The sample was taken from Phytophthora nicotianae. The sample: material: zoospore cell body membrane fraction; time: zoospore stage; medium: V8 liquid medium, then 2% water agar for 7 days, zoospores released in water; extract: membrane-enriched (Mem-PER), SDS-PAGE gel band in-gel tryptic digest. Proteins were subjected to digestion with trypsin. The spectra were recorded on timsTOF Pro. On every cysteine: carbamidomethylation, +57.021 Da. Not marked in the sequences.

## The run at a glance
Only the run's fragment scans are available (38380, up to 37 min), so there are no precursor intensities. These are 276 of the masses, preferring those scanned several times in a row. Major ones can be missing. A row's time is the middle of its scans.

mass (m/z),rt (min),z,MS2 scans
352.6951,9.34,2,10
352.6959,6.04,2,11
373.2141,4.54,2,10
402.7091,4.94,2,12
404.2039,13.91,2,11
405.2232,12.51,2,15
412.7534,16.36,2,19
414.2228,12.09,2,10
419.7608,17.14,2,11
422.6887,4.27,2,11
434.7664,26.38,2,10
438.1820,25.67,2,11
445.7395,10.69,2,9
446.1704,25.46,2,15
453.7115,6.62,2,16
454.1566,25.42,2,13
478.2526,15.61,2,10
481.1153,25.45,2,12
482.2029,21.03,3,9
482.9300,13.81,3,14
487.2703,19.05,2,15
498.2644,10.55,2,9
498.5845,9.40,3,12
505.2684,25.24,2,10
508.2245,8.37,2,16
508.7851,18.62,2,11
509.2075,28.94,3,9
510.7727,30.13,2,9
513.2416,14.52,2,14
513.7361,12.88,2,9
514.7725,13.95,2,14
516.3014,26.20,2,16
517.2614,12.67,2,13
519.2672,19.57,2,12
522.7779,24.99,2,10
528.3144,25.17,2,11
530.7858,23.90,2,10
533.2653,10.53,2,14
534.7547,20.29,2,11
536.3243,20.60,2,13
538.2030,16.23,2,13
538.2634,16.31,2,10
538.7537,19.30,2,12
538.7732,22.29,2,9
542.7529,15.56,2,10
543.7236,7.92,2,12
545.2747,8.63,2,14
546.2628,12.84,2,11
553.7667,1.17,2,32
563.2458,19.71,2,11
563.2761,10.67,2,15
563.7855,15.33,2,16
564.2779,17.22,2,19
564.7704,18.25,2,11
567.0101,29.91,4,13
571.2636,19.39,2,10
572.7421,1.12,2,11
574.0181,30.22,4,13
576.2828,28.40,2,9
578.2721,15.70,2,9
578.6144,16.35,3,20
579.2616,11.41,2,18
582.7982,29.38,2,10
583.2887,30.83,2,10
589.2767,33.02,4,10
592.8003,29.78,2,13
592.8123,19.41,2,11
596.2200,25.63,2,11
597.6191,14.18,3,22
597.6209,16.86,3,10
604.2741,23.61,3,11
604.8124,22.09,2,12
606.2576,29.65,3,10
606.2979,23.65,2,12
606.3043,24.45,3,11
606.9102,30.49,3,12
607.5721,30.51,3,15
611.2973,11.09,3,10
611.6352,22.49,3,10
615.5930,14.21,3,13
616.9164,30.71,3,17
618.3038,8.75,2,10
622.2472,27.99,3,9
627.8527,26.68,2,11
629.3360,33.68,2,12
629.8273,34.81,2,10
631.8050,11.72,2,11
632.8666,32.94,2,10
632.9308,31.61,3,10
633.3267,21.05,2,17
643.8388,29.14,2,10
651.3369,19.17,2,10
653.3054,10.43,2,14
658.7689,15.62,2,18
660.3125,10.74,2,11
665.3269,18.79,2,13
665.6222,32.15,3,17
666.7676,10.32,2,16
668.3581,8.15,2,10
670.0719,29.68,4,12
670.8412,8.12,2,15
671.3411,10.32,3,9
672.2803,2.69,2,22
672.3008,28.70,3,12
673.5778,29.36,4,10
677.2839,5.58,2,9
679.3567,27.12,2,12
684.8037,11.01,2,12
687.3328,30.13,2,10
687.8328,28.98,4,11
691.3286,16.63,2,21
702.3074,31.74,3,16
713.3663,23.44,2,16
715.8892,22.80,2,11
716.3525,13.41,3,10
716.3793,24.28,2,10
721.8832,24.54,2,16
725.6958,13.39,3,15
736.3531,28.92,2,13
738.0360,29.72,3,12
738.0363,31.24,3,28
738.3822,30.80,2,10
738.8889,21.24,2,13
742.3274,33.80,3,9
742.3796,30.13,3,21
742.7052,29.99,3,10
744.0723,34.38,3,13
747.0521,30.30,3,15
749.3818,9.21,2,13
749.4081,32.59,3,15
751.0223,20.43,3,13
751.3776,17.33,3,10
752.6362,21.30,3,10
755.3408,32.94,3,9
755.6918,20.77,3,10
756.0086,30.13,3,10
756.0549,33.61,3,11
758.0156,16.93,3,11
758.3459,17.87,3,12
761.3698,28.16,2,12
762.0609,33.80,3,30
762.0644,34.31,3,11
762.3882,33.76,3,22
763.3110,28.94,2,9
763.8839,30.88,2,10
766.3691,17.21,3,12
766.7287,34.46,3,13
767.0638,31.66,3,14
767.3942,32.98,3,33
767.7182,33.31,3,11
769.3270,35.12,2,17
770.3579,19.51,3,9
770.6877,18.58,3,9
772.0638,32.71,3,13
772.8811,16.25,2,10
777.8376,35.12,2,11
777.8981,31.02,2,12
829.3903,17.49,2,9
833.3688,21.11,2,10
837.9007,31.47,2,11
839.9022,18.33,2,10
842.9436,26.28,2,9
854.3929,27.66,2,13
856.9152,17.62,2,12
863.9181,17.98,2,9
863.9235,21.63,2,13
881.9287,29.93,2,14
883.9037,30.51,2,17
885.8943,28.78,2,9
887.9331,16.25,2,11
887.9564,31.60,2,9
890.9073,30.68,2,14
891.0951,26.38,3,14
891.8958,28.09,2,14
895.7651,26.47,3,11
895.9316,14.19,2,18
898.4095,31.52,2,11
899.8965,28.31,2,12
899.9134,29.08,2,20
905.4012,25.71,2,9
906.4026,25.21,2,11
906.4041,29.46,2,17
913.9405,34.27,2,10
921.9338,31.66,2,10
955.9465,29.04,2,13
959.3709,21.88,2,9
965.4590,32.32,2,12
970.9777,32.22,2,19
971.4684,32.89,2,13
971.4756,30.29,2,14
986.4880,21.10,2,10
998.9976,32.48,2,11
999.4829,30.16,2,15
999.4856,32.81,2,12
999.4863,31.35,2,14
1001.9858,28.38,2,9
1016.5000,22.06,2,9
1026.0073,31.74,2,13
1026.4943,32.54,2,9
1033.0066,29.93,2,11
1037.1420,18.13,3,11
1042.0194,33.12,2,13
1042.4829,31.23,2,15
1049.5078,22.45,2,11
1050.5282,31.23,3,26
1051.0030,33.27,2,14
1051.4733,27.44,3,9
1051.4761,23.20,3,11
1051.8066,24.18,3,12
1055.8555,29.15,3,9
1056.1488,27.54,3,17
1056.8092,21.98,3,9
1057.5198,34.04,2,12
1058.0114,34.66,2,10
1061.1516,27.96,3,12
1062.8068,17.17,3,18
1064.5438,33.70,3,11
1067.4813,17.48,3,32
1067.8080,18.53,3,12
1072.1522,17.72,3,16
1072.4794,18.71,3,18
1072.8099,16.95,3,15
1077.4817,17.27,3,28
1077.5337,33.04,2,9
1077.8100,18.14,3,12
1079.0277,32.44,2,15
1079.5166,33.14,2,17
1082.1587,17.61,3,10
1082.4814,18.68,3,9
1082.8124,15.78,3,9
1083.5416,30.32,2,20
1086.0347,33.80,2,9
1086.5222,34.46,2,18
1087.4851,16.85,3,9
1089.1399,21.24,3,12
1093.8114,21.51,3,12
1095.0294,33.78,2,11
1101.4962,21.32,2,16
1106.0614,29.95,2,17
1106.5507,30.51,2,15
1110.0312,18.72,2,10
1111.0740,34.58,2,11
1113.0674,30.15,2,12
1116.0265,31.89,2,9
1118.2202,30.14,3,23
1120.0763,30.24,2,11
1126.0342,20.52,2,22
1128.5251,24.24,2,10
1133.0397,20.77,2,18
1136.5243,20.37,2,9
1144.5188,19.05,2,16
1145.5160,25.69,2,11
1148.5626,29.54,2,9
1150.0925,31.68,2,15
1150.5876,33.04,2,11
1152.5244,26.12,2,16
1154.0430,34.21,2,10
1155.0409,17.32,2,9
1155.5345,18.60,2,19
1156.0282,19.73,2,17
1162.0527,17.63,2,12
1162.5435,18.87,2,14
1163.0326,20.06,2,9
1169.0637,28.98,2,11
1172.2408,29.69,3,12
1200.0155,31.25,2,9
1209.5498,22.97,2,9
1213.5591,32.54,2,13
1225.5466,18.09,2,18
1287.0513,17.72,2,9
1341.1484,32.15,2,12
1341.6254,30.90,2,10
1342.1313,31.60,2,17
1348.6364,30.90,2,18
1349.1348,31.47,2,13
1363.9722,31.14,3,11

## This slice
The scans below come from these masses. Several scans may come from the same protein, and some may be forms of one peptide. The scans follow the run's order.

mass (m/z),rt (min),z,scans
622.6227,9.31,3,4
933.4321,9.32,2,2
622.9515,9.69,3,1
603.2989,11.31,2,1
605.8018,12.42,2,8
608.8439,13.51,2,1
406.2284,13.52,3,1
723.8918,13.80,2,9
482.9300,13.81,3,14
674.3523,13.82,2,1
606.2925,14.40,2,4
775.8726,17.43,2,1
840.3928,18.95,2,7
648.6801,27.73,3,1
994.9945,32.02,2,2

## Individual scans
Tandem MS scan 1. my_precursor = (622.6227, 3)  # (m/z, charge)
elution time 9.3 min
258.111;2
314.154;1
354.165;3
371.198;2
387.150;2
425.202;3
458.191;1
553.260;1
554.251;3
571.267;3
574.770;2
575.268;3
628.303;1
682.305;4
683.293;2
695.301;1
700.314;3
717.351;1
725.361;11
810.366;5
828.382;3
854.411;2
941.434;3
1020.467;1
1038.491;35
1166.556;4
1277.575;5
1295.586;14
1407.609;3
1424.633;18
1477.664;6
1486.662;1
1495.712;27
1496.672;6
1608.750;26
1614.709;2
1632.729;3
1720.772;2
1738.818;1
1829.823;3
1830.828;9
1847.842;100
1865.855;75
Identified fragments:
m/z 628.303: y5
m/z 725.361: y6
m/z 854.411: y7
m/z 941.434: y8
m/z 1038.491: y9
m/z 1166.556: y10
m/z 1295.586: y11
m/z 1424.633: y12
m/z 1608.750: y14
m/z 258.111: b2
m/z 371.198: b3
m/z 571.267: b5
m/z 700.314: b6
m/z 828.382: b7
m/z 1632.729: b14
m/z 1020.467: y9-H2O
m/z 574.770: y10-H2O^2
m/z 575.268: y10-NH3^2
m/z 1277.575: y11-H2O
m/z 1407.609: y12-NH3
m/z 1477.664: y13-H2O
m/z 1720.772: y15-NH3
m/z 354.165: b3-NH3
m/z 425.202: b4-NH3
m/z 553.260: b5-H2O
m/z 554.251: b5-NH3
m/z 682.305: b6-H2O
m/z 683.293: b6-NH3
m/z 810.366: b7-H2O
m/z 1486.662: b13-NH3
m/z 1614.709: b14-H2O
m/z 1865.855: precursor
m/z 387.150: internal EEQ
m/z 458.191: internal AEEQ
Top hit: QEIAEEQPSEPHQESK
Assignment confidence: 99%
Source protein: EF-hand domain-containing protein (AM587_10015771, A0A0W8DWC5)

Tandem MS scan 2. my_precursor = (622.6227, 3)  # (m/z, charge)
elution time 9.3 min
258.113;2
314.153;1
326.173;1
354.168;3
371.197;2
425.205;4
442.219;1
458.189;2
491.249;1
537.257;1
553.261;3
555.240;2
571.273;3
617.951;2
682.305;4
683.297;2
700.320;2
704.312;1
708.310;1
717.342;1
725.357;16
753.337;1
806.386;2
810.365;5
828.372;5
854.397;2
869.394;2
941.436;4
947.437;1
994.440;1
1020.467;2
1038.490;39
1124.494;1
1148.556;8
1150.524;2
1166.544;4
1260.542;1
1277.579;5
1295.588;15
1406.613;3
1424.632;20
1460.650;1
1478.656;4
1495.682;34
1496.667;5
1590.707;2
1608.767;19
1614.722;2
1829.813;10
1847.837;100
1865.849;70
Same precursor as scan 1 and at about the same time. The peaks in common include scan 1's y6, y7, y8, y9, y10, y11, y12 and y14.
Identified fragments:
m/z 491.249: y4
m/z 725.357: y6
m/z 854.397: y7
m/z 941.436: y8
m/z 1038.490: y9
m/z 1166.544: y10
m/z 1295.588: y11
m/z 1424.632: y12
m/z 1495.682: y13
m/z 1608.767: y14
m/z 869.394: y15^2
m/z 258.113: b2
m/z 371.197: b3
m/z 571.273: b5
m/z 700.320: b6
m/z 828.372: b7
m/z 1020.467: y9-H2O
m/z 1148.556: y10-H2O
m/z 1277.579: y11-H2O
m/z 1406.613: y12-H2O
m/z 704.312: y12-NH3^2
m/z 1478.656: y13-NH3
m/z 354.168: b3-NH3
m/z 425.205: b4-NH3
m/z 553.261: b5-H2O
m/z 682.305: b6-H2O
m/z 683.297: b6-NH3
m/z 810.365: b7-H2O
m/z 994.440: b9-H2O
m/z 1124.494: b10-NH3
m/z 1614.722: b14-H2O
m/z 1865.849: precursor
m/z 458.189: internal AEEQ
Top hit: QEIAEEQPSEPHQESK
Assignment confidence: 99%
Source protein: EF-hand domain-containing protein (AM587_10015771, A0A0W8DWC5)

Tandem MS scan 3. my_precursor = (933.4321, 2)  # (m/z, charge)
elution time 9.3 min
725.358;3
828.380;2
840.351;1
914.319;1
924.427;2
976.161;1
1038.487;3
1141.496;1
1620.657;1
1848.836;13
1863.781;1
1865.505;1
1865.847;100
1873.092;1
Same neutral mass as scan 1, in a different charge state and at about the same time. Shared peaks include scan 1's b7, y6 and y9.
Identified fragments:
m/z 725.358: y6
m/z 1038.487: y9
m/z 828.380: b7
m/z 1141.496: b10
m/z 924.427: precursor-H2O^2
m/z 1865.847: precursor
Top hit: QEIAEEQPSEPHQESK
Assignment confidence: 60%
Alternatives: anything else - 40%
Source protein: EF-hand domain-containing protein (AM587_10015771, A0A0W8DWC5), if the peptide is right

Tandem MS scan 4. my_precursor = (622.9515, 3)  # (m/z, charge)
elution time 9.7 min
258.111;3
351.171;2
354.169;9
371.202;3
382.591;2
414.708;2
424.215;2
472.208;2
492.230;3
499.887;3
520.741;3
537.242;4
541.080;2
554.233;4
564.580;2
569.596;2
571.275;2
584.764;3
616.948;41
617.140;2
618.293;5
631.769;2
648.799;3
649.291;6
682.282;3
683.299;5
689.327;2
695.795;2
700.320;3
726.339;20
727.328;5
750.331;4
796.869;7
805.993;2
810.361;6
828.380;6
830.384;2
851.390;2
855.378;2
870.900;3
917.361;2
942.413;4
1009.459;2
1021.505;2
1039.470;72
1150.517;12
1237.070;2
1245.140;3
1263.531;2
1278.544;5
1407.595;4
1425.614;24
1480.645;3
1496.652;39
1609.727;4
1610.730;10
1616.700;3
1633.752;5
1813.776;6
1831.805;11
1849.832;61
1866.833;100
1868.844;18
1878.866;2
Relative to scan 1, the neutral mass is about 0.99 Da heavier. Recurring here: that scan's b2, b5, b6 and b7. Moved by the same mass: scan 1's y6 to 726.339, y7 to 855.378, y8 to 942.413, y9 to 1039.470, y12 to 1425.614.
Identified fragments:
m/z 492.230: y4
m/z 726.339: y6
m/z 855.378: y7
m/z 942.413: y8
m/z 1039.470: y9
m/z 648.799: y11^2
m/z 1425.614: y12
m/z 1496.652: y13
m/z 1609.727: y14
m/z 258.111: b2
m/z 571.275: b5
m/z 700.320: b6
m/z 828.380: b7
m/z 1150.517: y10-NH3
m/z 1278.544: y11-H2O
m/z 1407.595: y12-H2O
m/z 796.869: y14-NH3^2
m/z 354.169: b3-NH3
m/z 424.215: b4-H2O
m/z 683.299: b6-NH3
m/z 810.361: b7-H2O
m/z 1616.700: b14-NH3
m/z 616.948: precursor-H2O^3
m/z 1866.833: precursor
Top hit: QEIAEEQPSEPHQ(deam)ESK
Assignment confidence: 95%
Source protein: EF-hand domain-containing protein (AM587_10015771, A0A0W8DWC5)

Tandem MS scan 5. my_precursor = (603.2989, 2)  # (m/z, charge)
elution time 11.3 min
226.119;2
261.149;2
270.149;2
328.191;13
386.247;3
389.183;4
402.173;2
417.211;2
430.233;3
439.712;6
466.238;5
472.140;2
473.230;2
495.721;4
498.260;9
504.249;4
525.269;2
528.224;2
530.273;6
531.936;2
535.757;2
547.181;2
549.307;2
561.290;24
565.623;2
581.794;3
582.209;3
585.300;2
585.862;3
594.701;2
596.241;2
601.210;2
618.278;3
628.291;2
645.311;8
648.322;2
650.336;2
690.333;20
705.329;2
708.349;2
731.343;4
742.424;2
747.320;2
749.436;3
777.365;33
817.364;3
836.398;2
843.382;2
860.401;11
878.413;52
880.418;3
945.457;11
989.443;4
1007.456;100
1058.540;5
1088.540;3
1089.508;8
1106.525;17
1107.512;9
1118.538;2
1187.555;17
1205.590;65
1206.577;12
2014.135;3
Identified fragments:
m/z 261.149: y2
m/z 561.290: y5
m/z 690.333: y6
m/z 777.365: y7
m/z 389.183: y7^2
m/z 878.413: y8
m/z 439.712: y8^2
m/z 1007.456: y9
m/z 1106.525: y10
m/z 328.191: b3
m/z 645.311: b6
m/z 817.364: b8
m/z 945.457: b9
m/z 473.230: b9^2
m/z 1058.540: b10
m/z 860.401: y8-H2O
m/z 989.443: y9-H2O
m/z 495.721: y9-NH3^2
m/z 1089.508: y10-NH3
m/z 498.260: b5-H2O
m/z 1205.590: precursor
Top hit: VVETSEGDKLE
Assignment confidence: 99%
Source protein: EF-hand domain-containing protein (AM587_10015771, A0A0W8DWC5)

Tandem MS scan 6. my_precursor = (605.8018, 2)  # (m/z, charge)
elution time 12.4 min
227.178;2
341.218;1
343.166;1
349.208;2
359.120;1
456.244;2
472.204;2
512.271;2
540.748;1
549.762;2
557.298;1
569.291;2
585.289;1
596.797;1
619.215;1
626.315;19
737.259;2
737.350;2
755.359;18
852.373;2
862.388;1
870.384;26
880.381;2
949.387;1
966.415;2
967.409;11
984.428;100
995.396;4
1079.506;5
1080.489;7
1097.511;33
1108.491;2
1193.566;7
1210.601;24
Identified fragments:
m/z 349.208: y3
m/z 512.271: y4
m/z 569.291: y5
m/z 626.315: y6
m/z 755.359: y7
m/z 870.384: y8
m/z 984.428: y9
m/z 1097.511: y10
m/z 227.178: b2
m/z 341.218: b3
m/z 456.244: b4
m/z 585.289: b5
m/z 862.388: b8
m/z 737.350: y7-H2O
m/z 852.373: y8-H2O
m/z 966.415: y9-H2O
m/z 967.409: y9-NH3
m/z 1079.506: y10-H2O
m/z 1080.489: y10-NH3
m/z 540.748: y10-NH3^2
m/z 596.797: precursor-H2O^2
m/z 1210.601: precursor
m/z 359.120: internal NDE
m/z 472.204: internal LNDE
Top hit: ILNDEGGYTTK
Assignment confidence: 99%
Source protein: EF-hand domain-containing protein (AM587_10015771, A0A0W8DWC5)

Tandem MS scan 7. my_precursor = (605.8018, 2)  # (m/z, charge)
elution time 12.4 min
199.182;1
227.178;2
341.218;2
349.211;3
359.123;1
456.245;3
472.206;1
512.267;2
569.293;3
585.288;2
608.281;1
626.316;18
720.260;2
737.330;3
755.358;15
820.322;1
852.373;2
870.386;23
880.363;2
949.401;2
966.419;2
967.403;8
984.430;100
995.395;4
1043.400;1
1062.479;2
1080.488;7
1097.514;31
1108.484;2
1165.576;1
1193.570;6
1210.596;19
The same precursor as scan 6 and at about the same time. Shared peaks include that scan's y3, y4, y5, y6, y7, y8, y9 and y10.
Identified fragments:
m/z 349.211: y3
m/z 512.267: y4
m/z 569.293: y5
m/z 626.316: y6
m/z 755.358: y7
m/z 870.386: y8
m/z 984.430: y9
m/z 1097.514: y10
m/z 227.178: b2
m/z 341.218: b3
m/z 456.245: b4
m/z 585.288: b5
m/z 852.373: y8-H2O
m/z 966.419: y9-H2O
m/z 967.403: y9-NH3
m/z 1080.488: y10-NH3
m/z 199.182: a2
m/z 1210.596: precursor
m/z 359.123: internal NDE
m/z 472.206: internal LNDE
Top hit: ILNDEGGYTTK
Assignment confidence: 99%
Source protein: EF-hand domain-containing protein (AM587_10015771, A0A0W8DWC5)

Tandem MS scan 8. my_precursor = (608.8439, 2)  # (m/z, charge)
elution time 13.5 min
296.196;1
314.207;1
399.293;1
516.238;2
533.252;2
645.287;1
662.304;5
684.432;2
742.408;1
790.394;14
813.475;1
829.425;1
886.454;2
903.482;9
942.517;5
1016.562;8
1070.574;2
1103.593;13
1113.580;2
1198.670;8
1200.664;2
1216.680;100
Identified fragments:
m/z 533.252: y4
m/z 662.304: y5
m/z 790.394: y6
m/z 903.482: y7
m/z 1016.562: y8
m/z 1103.593: y9
m/z 314.207: b3
m/z 684.432: b6
m/z 813.475: b7
m/z 942.517: b8
m/z 1070.574: b9
m/z 516.238: y4-NH3
m/z 886.454: y7-NH3
m/z 296.196: b3-H2O
m/z 1216.680: precursor
Top hit: LSLLKEEEQK
Assignment confidence: 99%
Source protein: EF-hand domain-containing protein (AM587_10015771, A0A0W8DWC5)

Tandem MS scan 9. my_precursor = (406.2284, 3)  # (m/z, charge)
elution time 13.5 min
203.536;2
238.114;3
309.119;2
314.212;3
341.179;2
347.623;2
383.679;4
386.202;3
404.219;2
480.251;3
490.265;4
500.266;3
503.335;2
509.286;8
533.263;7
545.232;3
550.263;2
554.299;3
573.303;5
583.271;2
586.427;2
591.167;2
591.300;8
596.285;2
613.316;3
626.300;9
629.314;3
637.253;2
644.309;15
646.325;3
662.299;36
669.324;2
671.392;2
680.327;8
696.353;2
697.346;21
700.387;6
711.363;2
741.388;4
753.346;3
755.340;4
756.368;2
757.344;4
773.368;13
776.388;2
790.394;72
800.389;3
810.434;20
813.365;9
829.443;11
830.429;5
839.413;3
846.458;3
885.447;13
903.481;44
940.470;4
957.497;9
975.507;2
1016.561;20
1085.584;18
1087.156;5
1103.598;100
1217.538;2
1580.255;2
Same neutral mass as scan 8, at another charge and at about the same time. Shared peaks include scan 8's b3, y4, y5, y6, y7, y8 and y9.
Identified fragments:
m/z 404.219: y3
m/z 533.263: y4
m/z 662.299: y5
m/z 790.394: y6
m/z 903.481: y7
m/z 1016.561: y8
m/z 1103.598: y9
m/z 314.212: b3
m/z 386.202: y3-H2O
m/z 773.368: y6-NH3
m/z 500.266: y8-NH3^2
m/z 1085.584: y9-H2O
Top hit: LSLLKEEEQK
Assignment confidence: 99%
Source protein: EF-hand domain-containing protein (AM587_10015771, A0A0W8DWC5)

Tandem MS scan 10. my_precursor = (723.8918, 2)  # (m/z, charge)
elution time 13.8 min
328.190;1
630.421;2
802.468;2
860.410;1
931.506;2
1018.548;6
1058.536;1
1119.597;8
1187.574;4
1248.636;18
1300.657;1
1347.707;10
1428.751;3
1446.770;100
Relative to scan 5, the neutral mass is about 241.19 Da heavier. Shared peaks include that scan's b3 and b10. Shifted by that mass: scan 5's y5 to 802.468 (y7 here), y6 to 931.506 (y8 here), y7 to 1018.548 (y9 here), y8 to 1119.597 (y10 here), y9 to 1248.636 (y11 here).
Identified fragments:
m/z 630.421: y5
m/z 802.468: y7
m/z 931.506: y8
m/z 1018.548: y9
m/z 1119.597: y10
m/z 1248.636: y11
m/z 1347.707: y12
m/z 328.190: b3
m/z 1058.536: b10
m/z 1187.574: b11
m/z 1300.657: b12
m/z 1446.770: precursor
Top hit: VVETSEGDKLEIK
Assignment confidence: 99%
Source protein: EF-hand domain-containing protein (AM587_10015771, A0A0W8DWC5)

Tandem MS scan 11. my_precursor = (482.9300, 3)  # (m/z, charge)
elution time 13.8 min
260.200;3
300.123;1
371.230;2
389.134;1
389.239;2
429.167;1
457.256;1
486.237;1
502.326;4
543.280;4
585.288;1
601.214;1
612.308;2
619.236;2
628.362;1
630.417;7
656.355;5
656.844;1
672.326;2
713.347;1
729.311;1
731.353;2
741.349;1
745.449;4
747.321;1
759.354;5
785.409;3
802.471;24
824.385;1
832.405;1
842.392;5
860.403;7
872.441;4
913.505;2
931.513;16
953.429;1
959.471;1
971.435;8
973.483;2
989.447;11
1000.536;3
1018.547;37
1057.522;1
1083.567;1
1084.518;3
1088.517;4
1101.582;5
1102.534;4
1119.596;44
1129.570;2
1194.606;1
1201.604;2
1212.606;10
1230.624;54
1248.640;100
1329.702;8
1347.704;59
Same neutral mass as scan 10, in a different charge state and at about the same time. The peaks in common include scan 10's y5, y7, y8, y9, y10, y11 and y12.
Identified fragments:
m/z 260.200: y2
m/z 389.239: y3
m/z 502.326: y4
m/z 630.417: y5
m/z 745.449: y6
m/z 802.471: y7
m/z 931.513: y8
m/z 1018.547: y9
m/z 1119.596: y10
m/z 1248.640: y11
m/z 1347.704: y12
m/z 371.230: y3-H2O
m/z 913.505: y8-H2O
m/z 457.256: y8-H2O^2
m/z 1000.536: y9-H2O
m/z 1101.582: y10-H2O
m/z 1230.624: y11-H2O
m/z 1329.702: y12-H2O
m/z 585.288: b11-H2O^2
m/z 389.134: internal SEGD
Top hit: VVETSEGDKLEIK
Assignment confidence: 99%
Source protein: EF-hand domain-containing protein (AM587_10015771, A0A0W8DWC5)

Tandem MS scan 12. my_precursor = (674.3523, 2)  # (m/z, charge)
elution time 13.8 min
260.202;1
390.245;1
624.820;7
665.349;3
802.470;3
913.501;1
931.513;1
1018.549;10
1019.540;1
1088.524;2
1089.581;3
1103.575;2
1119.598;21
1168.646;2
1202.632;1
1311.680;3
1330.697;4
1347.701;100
Relative to scan 11, the neutral mass is about 99.08 Da lighter. Shared peaks include that scan's y2, y7, y8, y9 and y10.
Identified fragments:
m/z 260.202: y2
m/z 802.470: y7
m/z 931.513: y8
m/z 1018.549: y9
m/z 1119.598: y10
m/z 624.820: y11^2
m/z 1088.524: b10
m/z 913.501: y8-H2O
m/z 665.349: precursor-H2O^2
m/z 1347.701: precursor
Top hit: VETSEGDKLEIK
Assignment confidence: 99%
Source protein: EF-hand domain-containing protein (AM587_10015771, A0A0W8DWC5)

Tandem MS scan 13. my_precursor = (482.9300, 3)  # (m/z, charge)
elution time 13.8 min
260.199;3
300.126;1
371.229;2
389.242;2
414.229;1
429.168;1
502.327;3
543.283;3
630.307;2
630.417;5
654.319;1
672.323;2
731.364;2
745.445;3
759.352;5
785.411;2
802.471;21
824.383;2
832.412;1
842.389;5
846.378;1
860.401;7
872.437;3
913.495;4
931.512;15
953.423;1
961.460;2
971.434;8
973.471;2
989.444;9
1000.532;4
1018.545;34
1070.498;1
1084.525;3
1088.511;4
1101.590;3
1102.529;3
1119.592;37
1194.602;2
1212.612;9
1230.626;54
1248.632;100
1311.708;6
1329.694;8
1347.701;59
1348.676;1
Same precursor as scan 11 and at about the same time. Shared peaks include scan 11's y5, y6, y7, y8, y9, y10, y11 and y12.
Identified fragments:
m/z 260.199: y2
m/z 389.242: y3
m/z 502.327: y4
m/z 630.417: y5
m/z 745.445: y6
m/z 802.471: y7
m/z 931.512: y8
m/z 1018.545: y9
m/z 1119.592: y10
m/z 1248.632: y11
m/z 1347.701: y12
m/z 371.229: y3-H2O
m/z 913.495: y8-H2O
m/z 1000.532: y9-H2O
m/z 1101.590: y10-H2O
m/z 1230.626: y11-H2O
m/z 1329.694: y12-H2O
Top hit: VVETSEGDKLEIK
Assignment confidence: 99%
Source protein: EF-hand domain-containing protein (AM587_10015771, A0A0W8DWC5)

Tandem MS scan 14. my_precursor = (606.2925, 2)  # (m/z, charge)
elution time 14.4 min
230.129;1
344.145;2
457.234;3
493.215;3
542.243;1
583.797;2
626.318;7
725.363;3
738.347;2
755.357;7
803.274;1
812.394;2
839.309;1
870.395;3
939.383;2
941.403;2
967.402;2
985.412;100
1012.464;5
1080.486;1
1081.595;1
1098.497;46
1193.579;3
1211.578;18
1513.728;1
Relative to scan 6, the neutral mass is about 0.98 Da heavier. Recurring here: scan 6's y6, y7 and y8. Moved by the same mass: scan 6's b4 to 457.234, y9 to 985.412, y10 to 1098.497.
Identified fragments:
m/z 626.318: y6
m/z 755.357: y7
m/z 870.395: y8
m/z 985.412: y9
m/z 493.215: y9^2
m/z 1098.497: y10
m/z 457.234: b4
m/z 738.347: y7-NH3
m/z 967.402: y9-H2O
m/z 1080.486: y10-H2O
m/z 1211.578: precursor
m/z 344.145: internal LN(deam)D
Top hit: ILN(deam)DEGGYTTK
Assignment confidence: 99%
Source protein: EF-hand domain-containing protein (AM587_10015771, A0A0W8DWC5)

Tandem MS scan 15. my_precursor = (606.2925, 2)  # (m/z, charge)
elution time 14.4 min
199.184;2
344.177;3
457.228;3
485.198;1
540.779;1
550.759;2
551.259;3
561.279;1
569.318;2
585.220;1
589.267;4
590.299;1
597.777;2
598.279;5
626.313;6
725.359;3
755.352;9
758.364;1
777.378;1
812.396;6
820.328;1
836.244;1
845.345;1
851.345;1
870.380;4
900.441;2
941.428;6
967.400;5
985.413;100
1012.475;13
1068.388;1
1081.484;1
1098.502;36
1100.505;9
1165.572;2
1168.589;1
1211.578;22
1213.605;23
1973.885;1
Same precursor as scan 14 and at about the same time. The peaks in common include scan 14's b4, y6, y7, y8, y9 and y10.
Identified fragments:
m/z 626.313: y6
m/z 755.352: y7
m/z 870.380: y8
m/z 985.413: y9
m/z 1098.502: y10
m/z 457.228: b4
m/z 967.400: y9-H2O
m/z 1081.484: y10-NH3
m/z 199.184: a2
m/z 597.777: precursor-NH3^2
m/z 1211.578: precursor
Top hit: ILN(deam)DEGGYTTK
Assignment confidence: 99%
Source protein: EF-hand domain-containing protein (AM587_10015771, A0A0W8DWC5)

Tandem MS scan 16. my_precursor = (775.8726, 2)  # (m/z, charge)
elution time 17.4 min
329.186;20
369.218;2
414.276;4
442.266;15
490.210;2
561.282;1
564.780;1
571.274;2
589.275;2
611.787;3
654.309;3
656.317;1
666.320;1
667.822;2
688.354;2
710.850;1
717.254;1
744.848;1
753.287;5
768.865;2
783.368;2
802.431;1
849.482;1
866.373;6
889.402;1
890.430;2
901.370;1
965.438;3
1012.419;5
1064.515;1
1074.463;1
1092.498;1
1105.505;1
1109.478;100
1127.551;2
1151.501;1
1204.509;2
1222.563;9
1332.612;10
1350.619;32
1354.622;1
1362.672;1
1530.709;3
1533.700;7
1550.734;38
Identified fragments:
m/z 654.309: y6
m/z 1012.419: y9
m/z 1109.478: y10
m/z 1222.563: y11
m/z 611.787: y11^2
m/z 1350.619: y12
m/z 329.186: b3
m/z 442.266: b4
m/z 1332.612: y12-H2O
m/z 1550.734: precursor
Top hit: TVQIPDNEGGYTEK
Assignment confidence: 90%
Source protein: EF-hand domain-containing protein (AM587_10015771, A0A0W8DWC5)

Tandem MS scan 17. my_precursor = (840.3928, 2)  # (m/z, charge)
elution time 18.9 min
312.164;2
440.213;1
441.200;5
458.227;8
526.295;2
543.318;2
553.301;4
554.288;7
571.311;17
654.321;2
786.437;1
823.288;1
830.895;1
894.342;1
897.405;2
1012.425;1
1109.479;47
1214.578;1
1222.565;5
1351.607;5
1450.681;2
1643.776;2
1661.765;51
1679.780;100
Relative to scan 16, the neutral mass is about 129.04 Da heavier. Shared peaks include scan 16's y9, y10 and y11. Shifted by that mass: that scan's b3 to 458.227 (b4 here), b4 to 571.311 (b5 here).
Identified fragments:
m/z 897.405: y8
m/z 1012.425: y9
m/z 1109.479: y10
m/z 1222.565: y11
m/z 1351.607: y12
m/z 1450.681: y13
m/z 458.227: b4
m/z 571.311: b5
m/z 440.213: b4-H2O
m/z 441.200: b4-NH3
m/z 553.301: b5-H2O
m/z 554.288: b5-NH3
m/z 543.318: a5
m/z 1679.780: precursor
Top hit: QTVQ(deam)IPDNEGGYTEK
Assignment confidence: 99%
Source protein: EF-hand domain-containing protein (AM587_10015771, A0A0W8DWC5)

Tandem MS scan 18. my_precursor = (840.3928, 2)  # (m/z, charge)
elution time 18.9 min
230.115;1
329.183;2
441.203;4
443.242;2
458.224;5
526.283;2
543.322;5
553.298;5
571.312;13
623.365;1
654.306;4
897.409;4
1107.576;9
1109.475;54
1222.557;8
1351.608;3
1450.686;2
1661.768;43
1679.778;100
The same precursor as scan 17 and at about the same time. Recurring here: that scan's b4, b5, y8, y10, y11, y12 and y13.
Identified fragments:
m/z 654.306: y6
m/z 897.409: y8
m/z 1109.475: y10
m/z 1222.557: y11
m/z 1351.608: y12
m/z 1450.686: y13
m/z 230.115: b2
m/z 329.183: b3
m/z 458.224: b4
m/z 571.312: b5
m/z 441.203: b4-NH3
m/z 553.298: b5-H2O
m/z 1679.778: precursor
Top hit: QTVQ(deam)IPDNEGGYTEK
Assignment confidence: 90%
Source protein: EF-hand domain-containing protein (AM587_10015771, A0A0W8DWC5)

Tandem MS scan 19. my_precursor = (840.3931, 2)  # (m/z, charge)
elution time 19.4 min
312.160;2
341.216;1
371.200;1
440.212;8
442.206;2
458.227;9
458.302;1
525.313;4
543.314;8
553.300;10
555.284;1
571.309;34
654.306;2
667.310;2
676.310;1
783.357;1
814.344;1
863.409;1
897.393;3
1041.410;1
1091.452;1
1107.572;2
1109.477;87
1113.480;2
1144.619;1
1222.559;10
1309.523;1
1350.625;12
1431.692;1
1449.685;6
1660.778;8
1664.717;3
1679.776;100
Same precursor as scan 17 and at about the same time. A modification may sit on another residue here, which would move the fragments between the two sites. The peaks in common include scan 17's b4, b5, y8, y10 and y11.
Identified fragments:
m/z 654.306: y6
m/z 783.357: y7
m/z 897.393: y8
m/z 1109.477: y10
m/z 1222.559: y11
m/z 1350.625: y12
m/z 1449.685: y13
m/z 458.227: b4
m/z 571.309: b5
m/z 1091.452: y10-H2O
m/z 667.310: y12-NH3^2
m/z 1431.692: y13-H2O
m/z 312.160: b3-H2O
m/z 440.212: b4-H2O
m/z 553.300: b5-H2O
m/z 543.314: a5
m/z 1679.776: precursor
m/z 341.216: internal VQI
Top hit: Q(deam)TVQIPDNEGGYTEK
Assignment confidence: 98%
Source protein: EF-hand domain-containing protein (AM587_10015771, A0A0W8DWC5)

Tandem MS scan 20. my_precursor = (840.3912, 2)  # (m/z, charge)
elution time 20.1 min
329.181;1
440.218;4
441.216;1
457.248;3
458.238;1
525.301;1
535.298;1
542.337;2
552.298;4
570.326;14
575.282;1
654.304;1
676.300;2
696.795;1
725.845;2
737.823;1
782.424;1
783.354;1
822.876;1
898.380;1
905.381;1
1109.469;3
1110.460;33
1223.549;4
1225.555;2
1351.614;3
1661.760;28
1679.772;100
The same precursor as scan 18. A modification may sit on another residue here, which would move the fragments between the two sites. Shared peaks include that scan's b3, y6 and y12.
Identified fragments:
m/z 654.304: y6
m/z 783.354: y7
m/z 898.380: y8
m/z 1110.460: y10
m/z 1223.549: y11
m/z 1351.614: y12
m/z 676.300: y12^2
m/z 725.845: y13^2
m/z 329.181: b3
m/z 457.248: b4
m/z 570.326: b5
m/z 440.218: b4-NH3
m/z 1679.772: precursor
Top hit: QTVQIPDN(deam)EGGYTEK
Assignment confidence: 99%
Source protein: EF-hand domain-containing protein (AM587_10015771, A0A0W8DWC5)

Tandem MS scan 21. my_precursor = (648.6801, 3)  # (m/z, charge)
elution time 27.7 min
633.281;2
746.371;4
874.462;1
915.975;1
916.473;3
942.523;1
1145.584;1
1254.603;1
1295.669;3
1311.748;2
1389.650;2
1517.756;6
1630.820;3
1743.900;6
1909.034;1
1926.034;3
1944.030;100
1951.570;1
Relative to scan 8, the neutral mass is about 727.35 Da heavier. Shared peaks include scan 8's b8. Shifted by that mass: scan 8's y5 to 1389.650 (y11 here), y6 to 1517.756 (y12 here), y7 to 1630.820 (y13 here), y8 to 1743.900 (y14 here).
Identified fragments:
m/z 633.281: y5
m/z 746.371: y6
m/z 874.462: y7
m/z 1389.650: y11
m/z 1517.756: y12
m/z 1630.820: y13
m/z 1743.900: y14
m/z 915.975: y15^2
m/z 942.523: b8
m/z 1311.748: b11
m/z 1944.030: precursor
Top hit: LSLLKEEEQKLEEEAR
Assignment confidence: 99%
Source protein: EF-hand domain-containing protein (AM587_10015771, A0A0W8DWC5)

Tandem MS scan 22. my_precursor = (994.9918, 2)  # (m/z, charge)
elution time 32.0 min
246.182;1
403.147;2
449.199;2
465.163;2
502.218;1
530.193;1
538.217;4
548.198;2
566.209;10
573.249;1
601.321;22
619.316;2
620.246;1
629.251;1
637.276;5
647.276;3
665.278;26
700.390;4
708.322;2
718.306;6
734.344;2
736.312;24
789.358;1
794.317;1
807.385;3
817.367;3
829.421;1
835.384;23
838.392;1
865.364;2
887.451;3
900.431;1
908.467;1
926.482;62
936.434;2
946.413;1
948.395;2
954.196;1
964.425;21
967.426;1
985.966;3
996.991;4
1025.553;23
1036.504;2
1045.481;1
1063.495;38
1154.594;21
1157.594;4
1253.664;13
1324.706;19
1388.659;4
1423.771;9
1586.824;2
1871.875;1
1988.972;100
Identified fragments:
m/z 246.182: y2
m/z 601.321: y5
m/z 700.390: y6
m/z 926.482: y8
m/z 1025.553: y9
m/z 1154.594: y10
m/z 1253.664: y11
m/z 1324.706: y12
m/z 1423.771: y13
m/z 1586.824: y14
m/z 403.147: b4
m/z 566.209: b5
m/z 665.278: b6
m/z 736.312: b7
m/z 835.384: b8
m/z 964.425: b9
m/z 1063.495: b10
m/z 1388.659: b13
m/z 908.467: y8-H2O
m/z 548.198: b5-H2O
m/z 718.306: b7-H2O
m/z 817.367: b8-H2O
m/z 946.413: b9-H2O
m/z 1045.481: b10-H2O
m/z 538.217: a5
m/z 708.322: a7
m/z 807.385: a8
m/z 936.434: a9
m/z 1988.972: precursor
m/z 465.163: internal DEGY
Top hit: TDEGYVAVEVPEVPEEVK
Assignment confidence: 99%
Source protein: EF-hand domain-containing protein (AM587_10015771, A0A0W8DWC5)

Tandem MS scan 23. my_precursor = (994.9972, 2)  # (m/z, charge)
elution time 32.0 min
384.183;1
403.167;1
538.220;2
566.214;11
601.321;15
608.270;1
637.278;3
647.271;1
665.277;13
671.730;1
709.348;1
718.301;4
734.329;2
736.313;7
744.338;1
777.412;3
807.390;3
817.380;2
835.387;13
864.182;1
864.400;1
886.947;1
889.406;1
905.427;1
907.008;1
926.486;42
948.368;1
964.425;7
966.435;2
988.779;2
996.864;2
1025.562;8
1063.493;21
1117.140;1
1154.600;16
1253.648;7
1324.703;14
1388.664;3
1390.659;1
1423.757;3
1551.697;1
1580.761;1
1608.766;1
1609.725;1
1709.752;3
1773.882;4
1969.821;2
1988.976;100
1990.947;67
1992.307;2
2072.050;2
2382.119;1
Same precursor as scan 22 and at about the same time. Recurring here: that scan's b13, y5, y8, y9, y10, y11, y12 and y13.
Identified fragments:
m/z 601.321: y5
m/z 926.486: y8
m/z 1025.562: y9
m/z 1154.600: y10
m/z 1253.648: y11
m/z 1324.703: y12
m/z 1423.757: y13
m/z 886.947: y16^2
m/z 566.214: b5
m/z 665.277: b6
m/z 736.313: b7
m/z 835.387: b8
m/z 964.425: b9
m/z 1063.493: b10
m/z 1388.664: b13
m/z 647.271: b6-H2O
m/z 718.301: b7-H2O
m/z 817.380: b8-H2O
m/z 538.220: a5
m/z 807.390: a8
m/z 1988.976: precursor
Top hit: TDEGYVAVEVPEVPEEVK
Assignment confidence: 90%
Source protein: EF-hand domain-containing protein (AM587_10015771, A0A0W8DWC5)

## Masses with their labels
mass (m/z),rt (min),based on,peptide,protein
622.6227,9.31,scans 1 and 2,QEIAEEQPSEPHQESK,EF-hand domain-containing protein (A0A0W8DWC5)
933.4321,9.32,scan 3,QEIAEEQPSEPHQESK (uncertain),"EF-hand domain-containing protein (A0A0W8DWC5), if the peptide is right"
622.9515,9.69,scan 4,QEIAEEQPSEPHQ(deam)ESK,EF-hand domain-containing protein (A0A0W8DWC5)
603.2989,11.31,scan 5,VVETSEGDKLE,EF-hand domain-containing protein (A0A0W8DWC5)
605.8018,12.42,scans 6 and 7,ILNDEGGYTTK,EF-hand domain-containing protein (A0A0W8DWC5)
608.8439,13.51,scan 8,LSLLKEEEQK,EF-hand domain-containing protein (A0A0W8DWC5)
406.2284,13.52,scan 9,LSLLKEEEQK,EF-hand domain-containing protein (A0A0W8DWC5)
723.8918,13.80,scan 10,VVETSEGDKLEIK,EF-hand domain-containing protein (A0A0W8DWC5)
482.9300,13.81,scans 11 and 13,VVETSEGDKLEIK,EF-hand domain-containing protein (A0A0W8DWC5)
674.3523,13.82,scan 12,VETSEGDKLEIK,EF-hand domain-containing protein (A0A0W8DWC5)
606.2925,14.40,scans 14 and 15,ILN(deam)DEGGYTTK,EF-hand domain-containing protein (A0A0W8DWC5)
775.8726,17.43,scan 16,TVQIPDNEGGYTEK,EF-hand domain-containing protein (A0A0W8DWC5)
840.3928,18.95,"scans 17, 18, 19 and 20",QTVQ(deam)IPDNEGGYTEK,EF-hand domain-containing protein (A0A0W8DWC5)
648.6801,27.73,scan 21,LSLLKEEEQKLEEEAR,EF-hand domain-containing protein (A0A0W8DWC5)
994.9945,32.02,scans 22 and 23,TDEGYVAVEVPEVPEEVK,EF-hand domain-containing protein (A0A0W8DWC5)

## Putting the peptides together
- Scans 1, 2, 4, 5, 6, 7, 8, 9, 10, 11, 12, 13, 14, 15, 16, 17, 18, 19, 20, 21, 22 and 23: 10 peptides of EF-hand domain-containing protein (AM587_10015771, A0A0W8DWC5). These scans cover residues 310-324, 367-377, 463-509 and 528-543 of its 605 residues. Scan 3 may belong here too.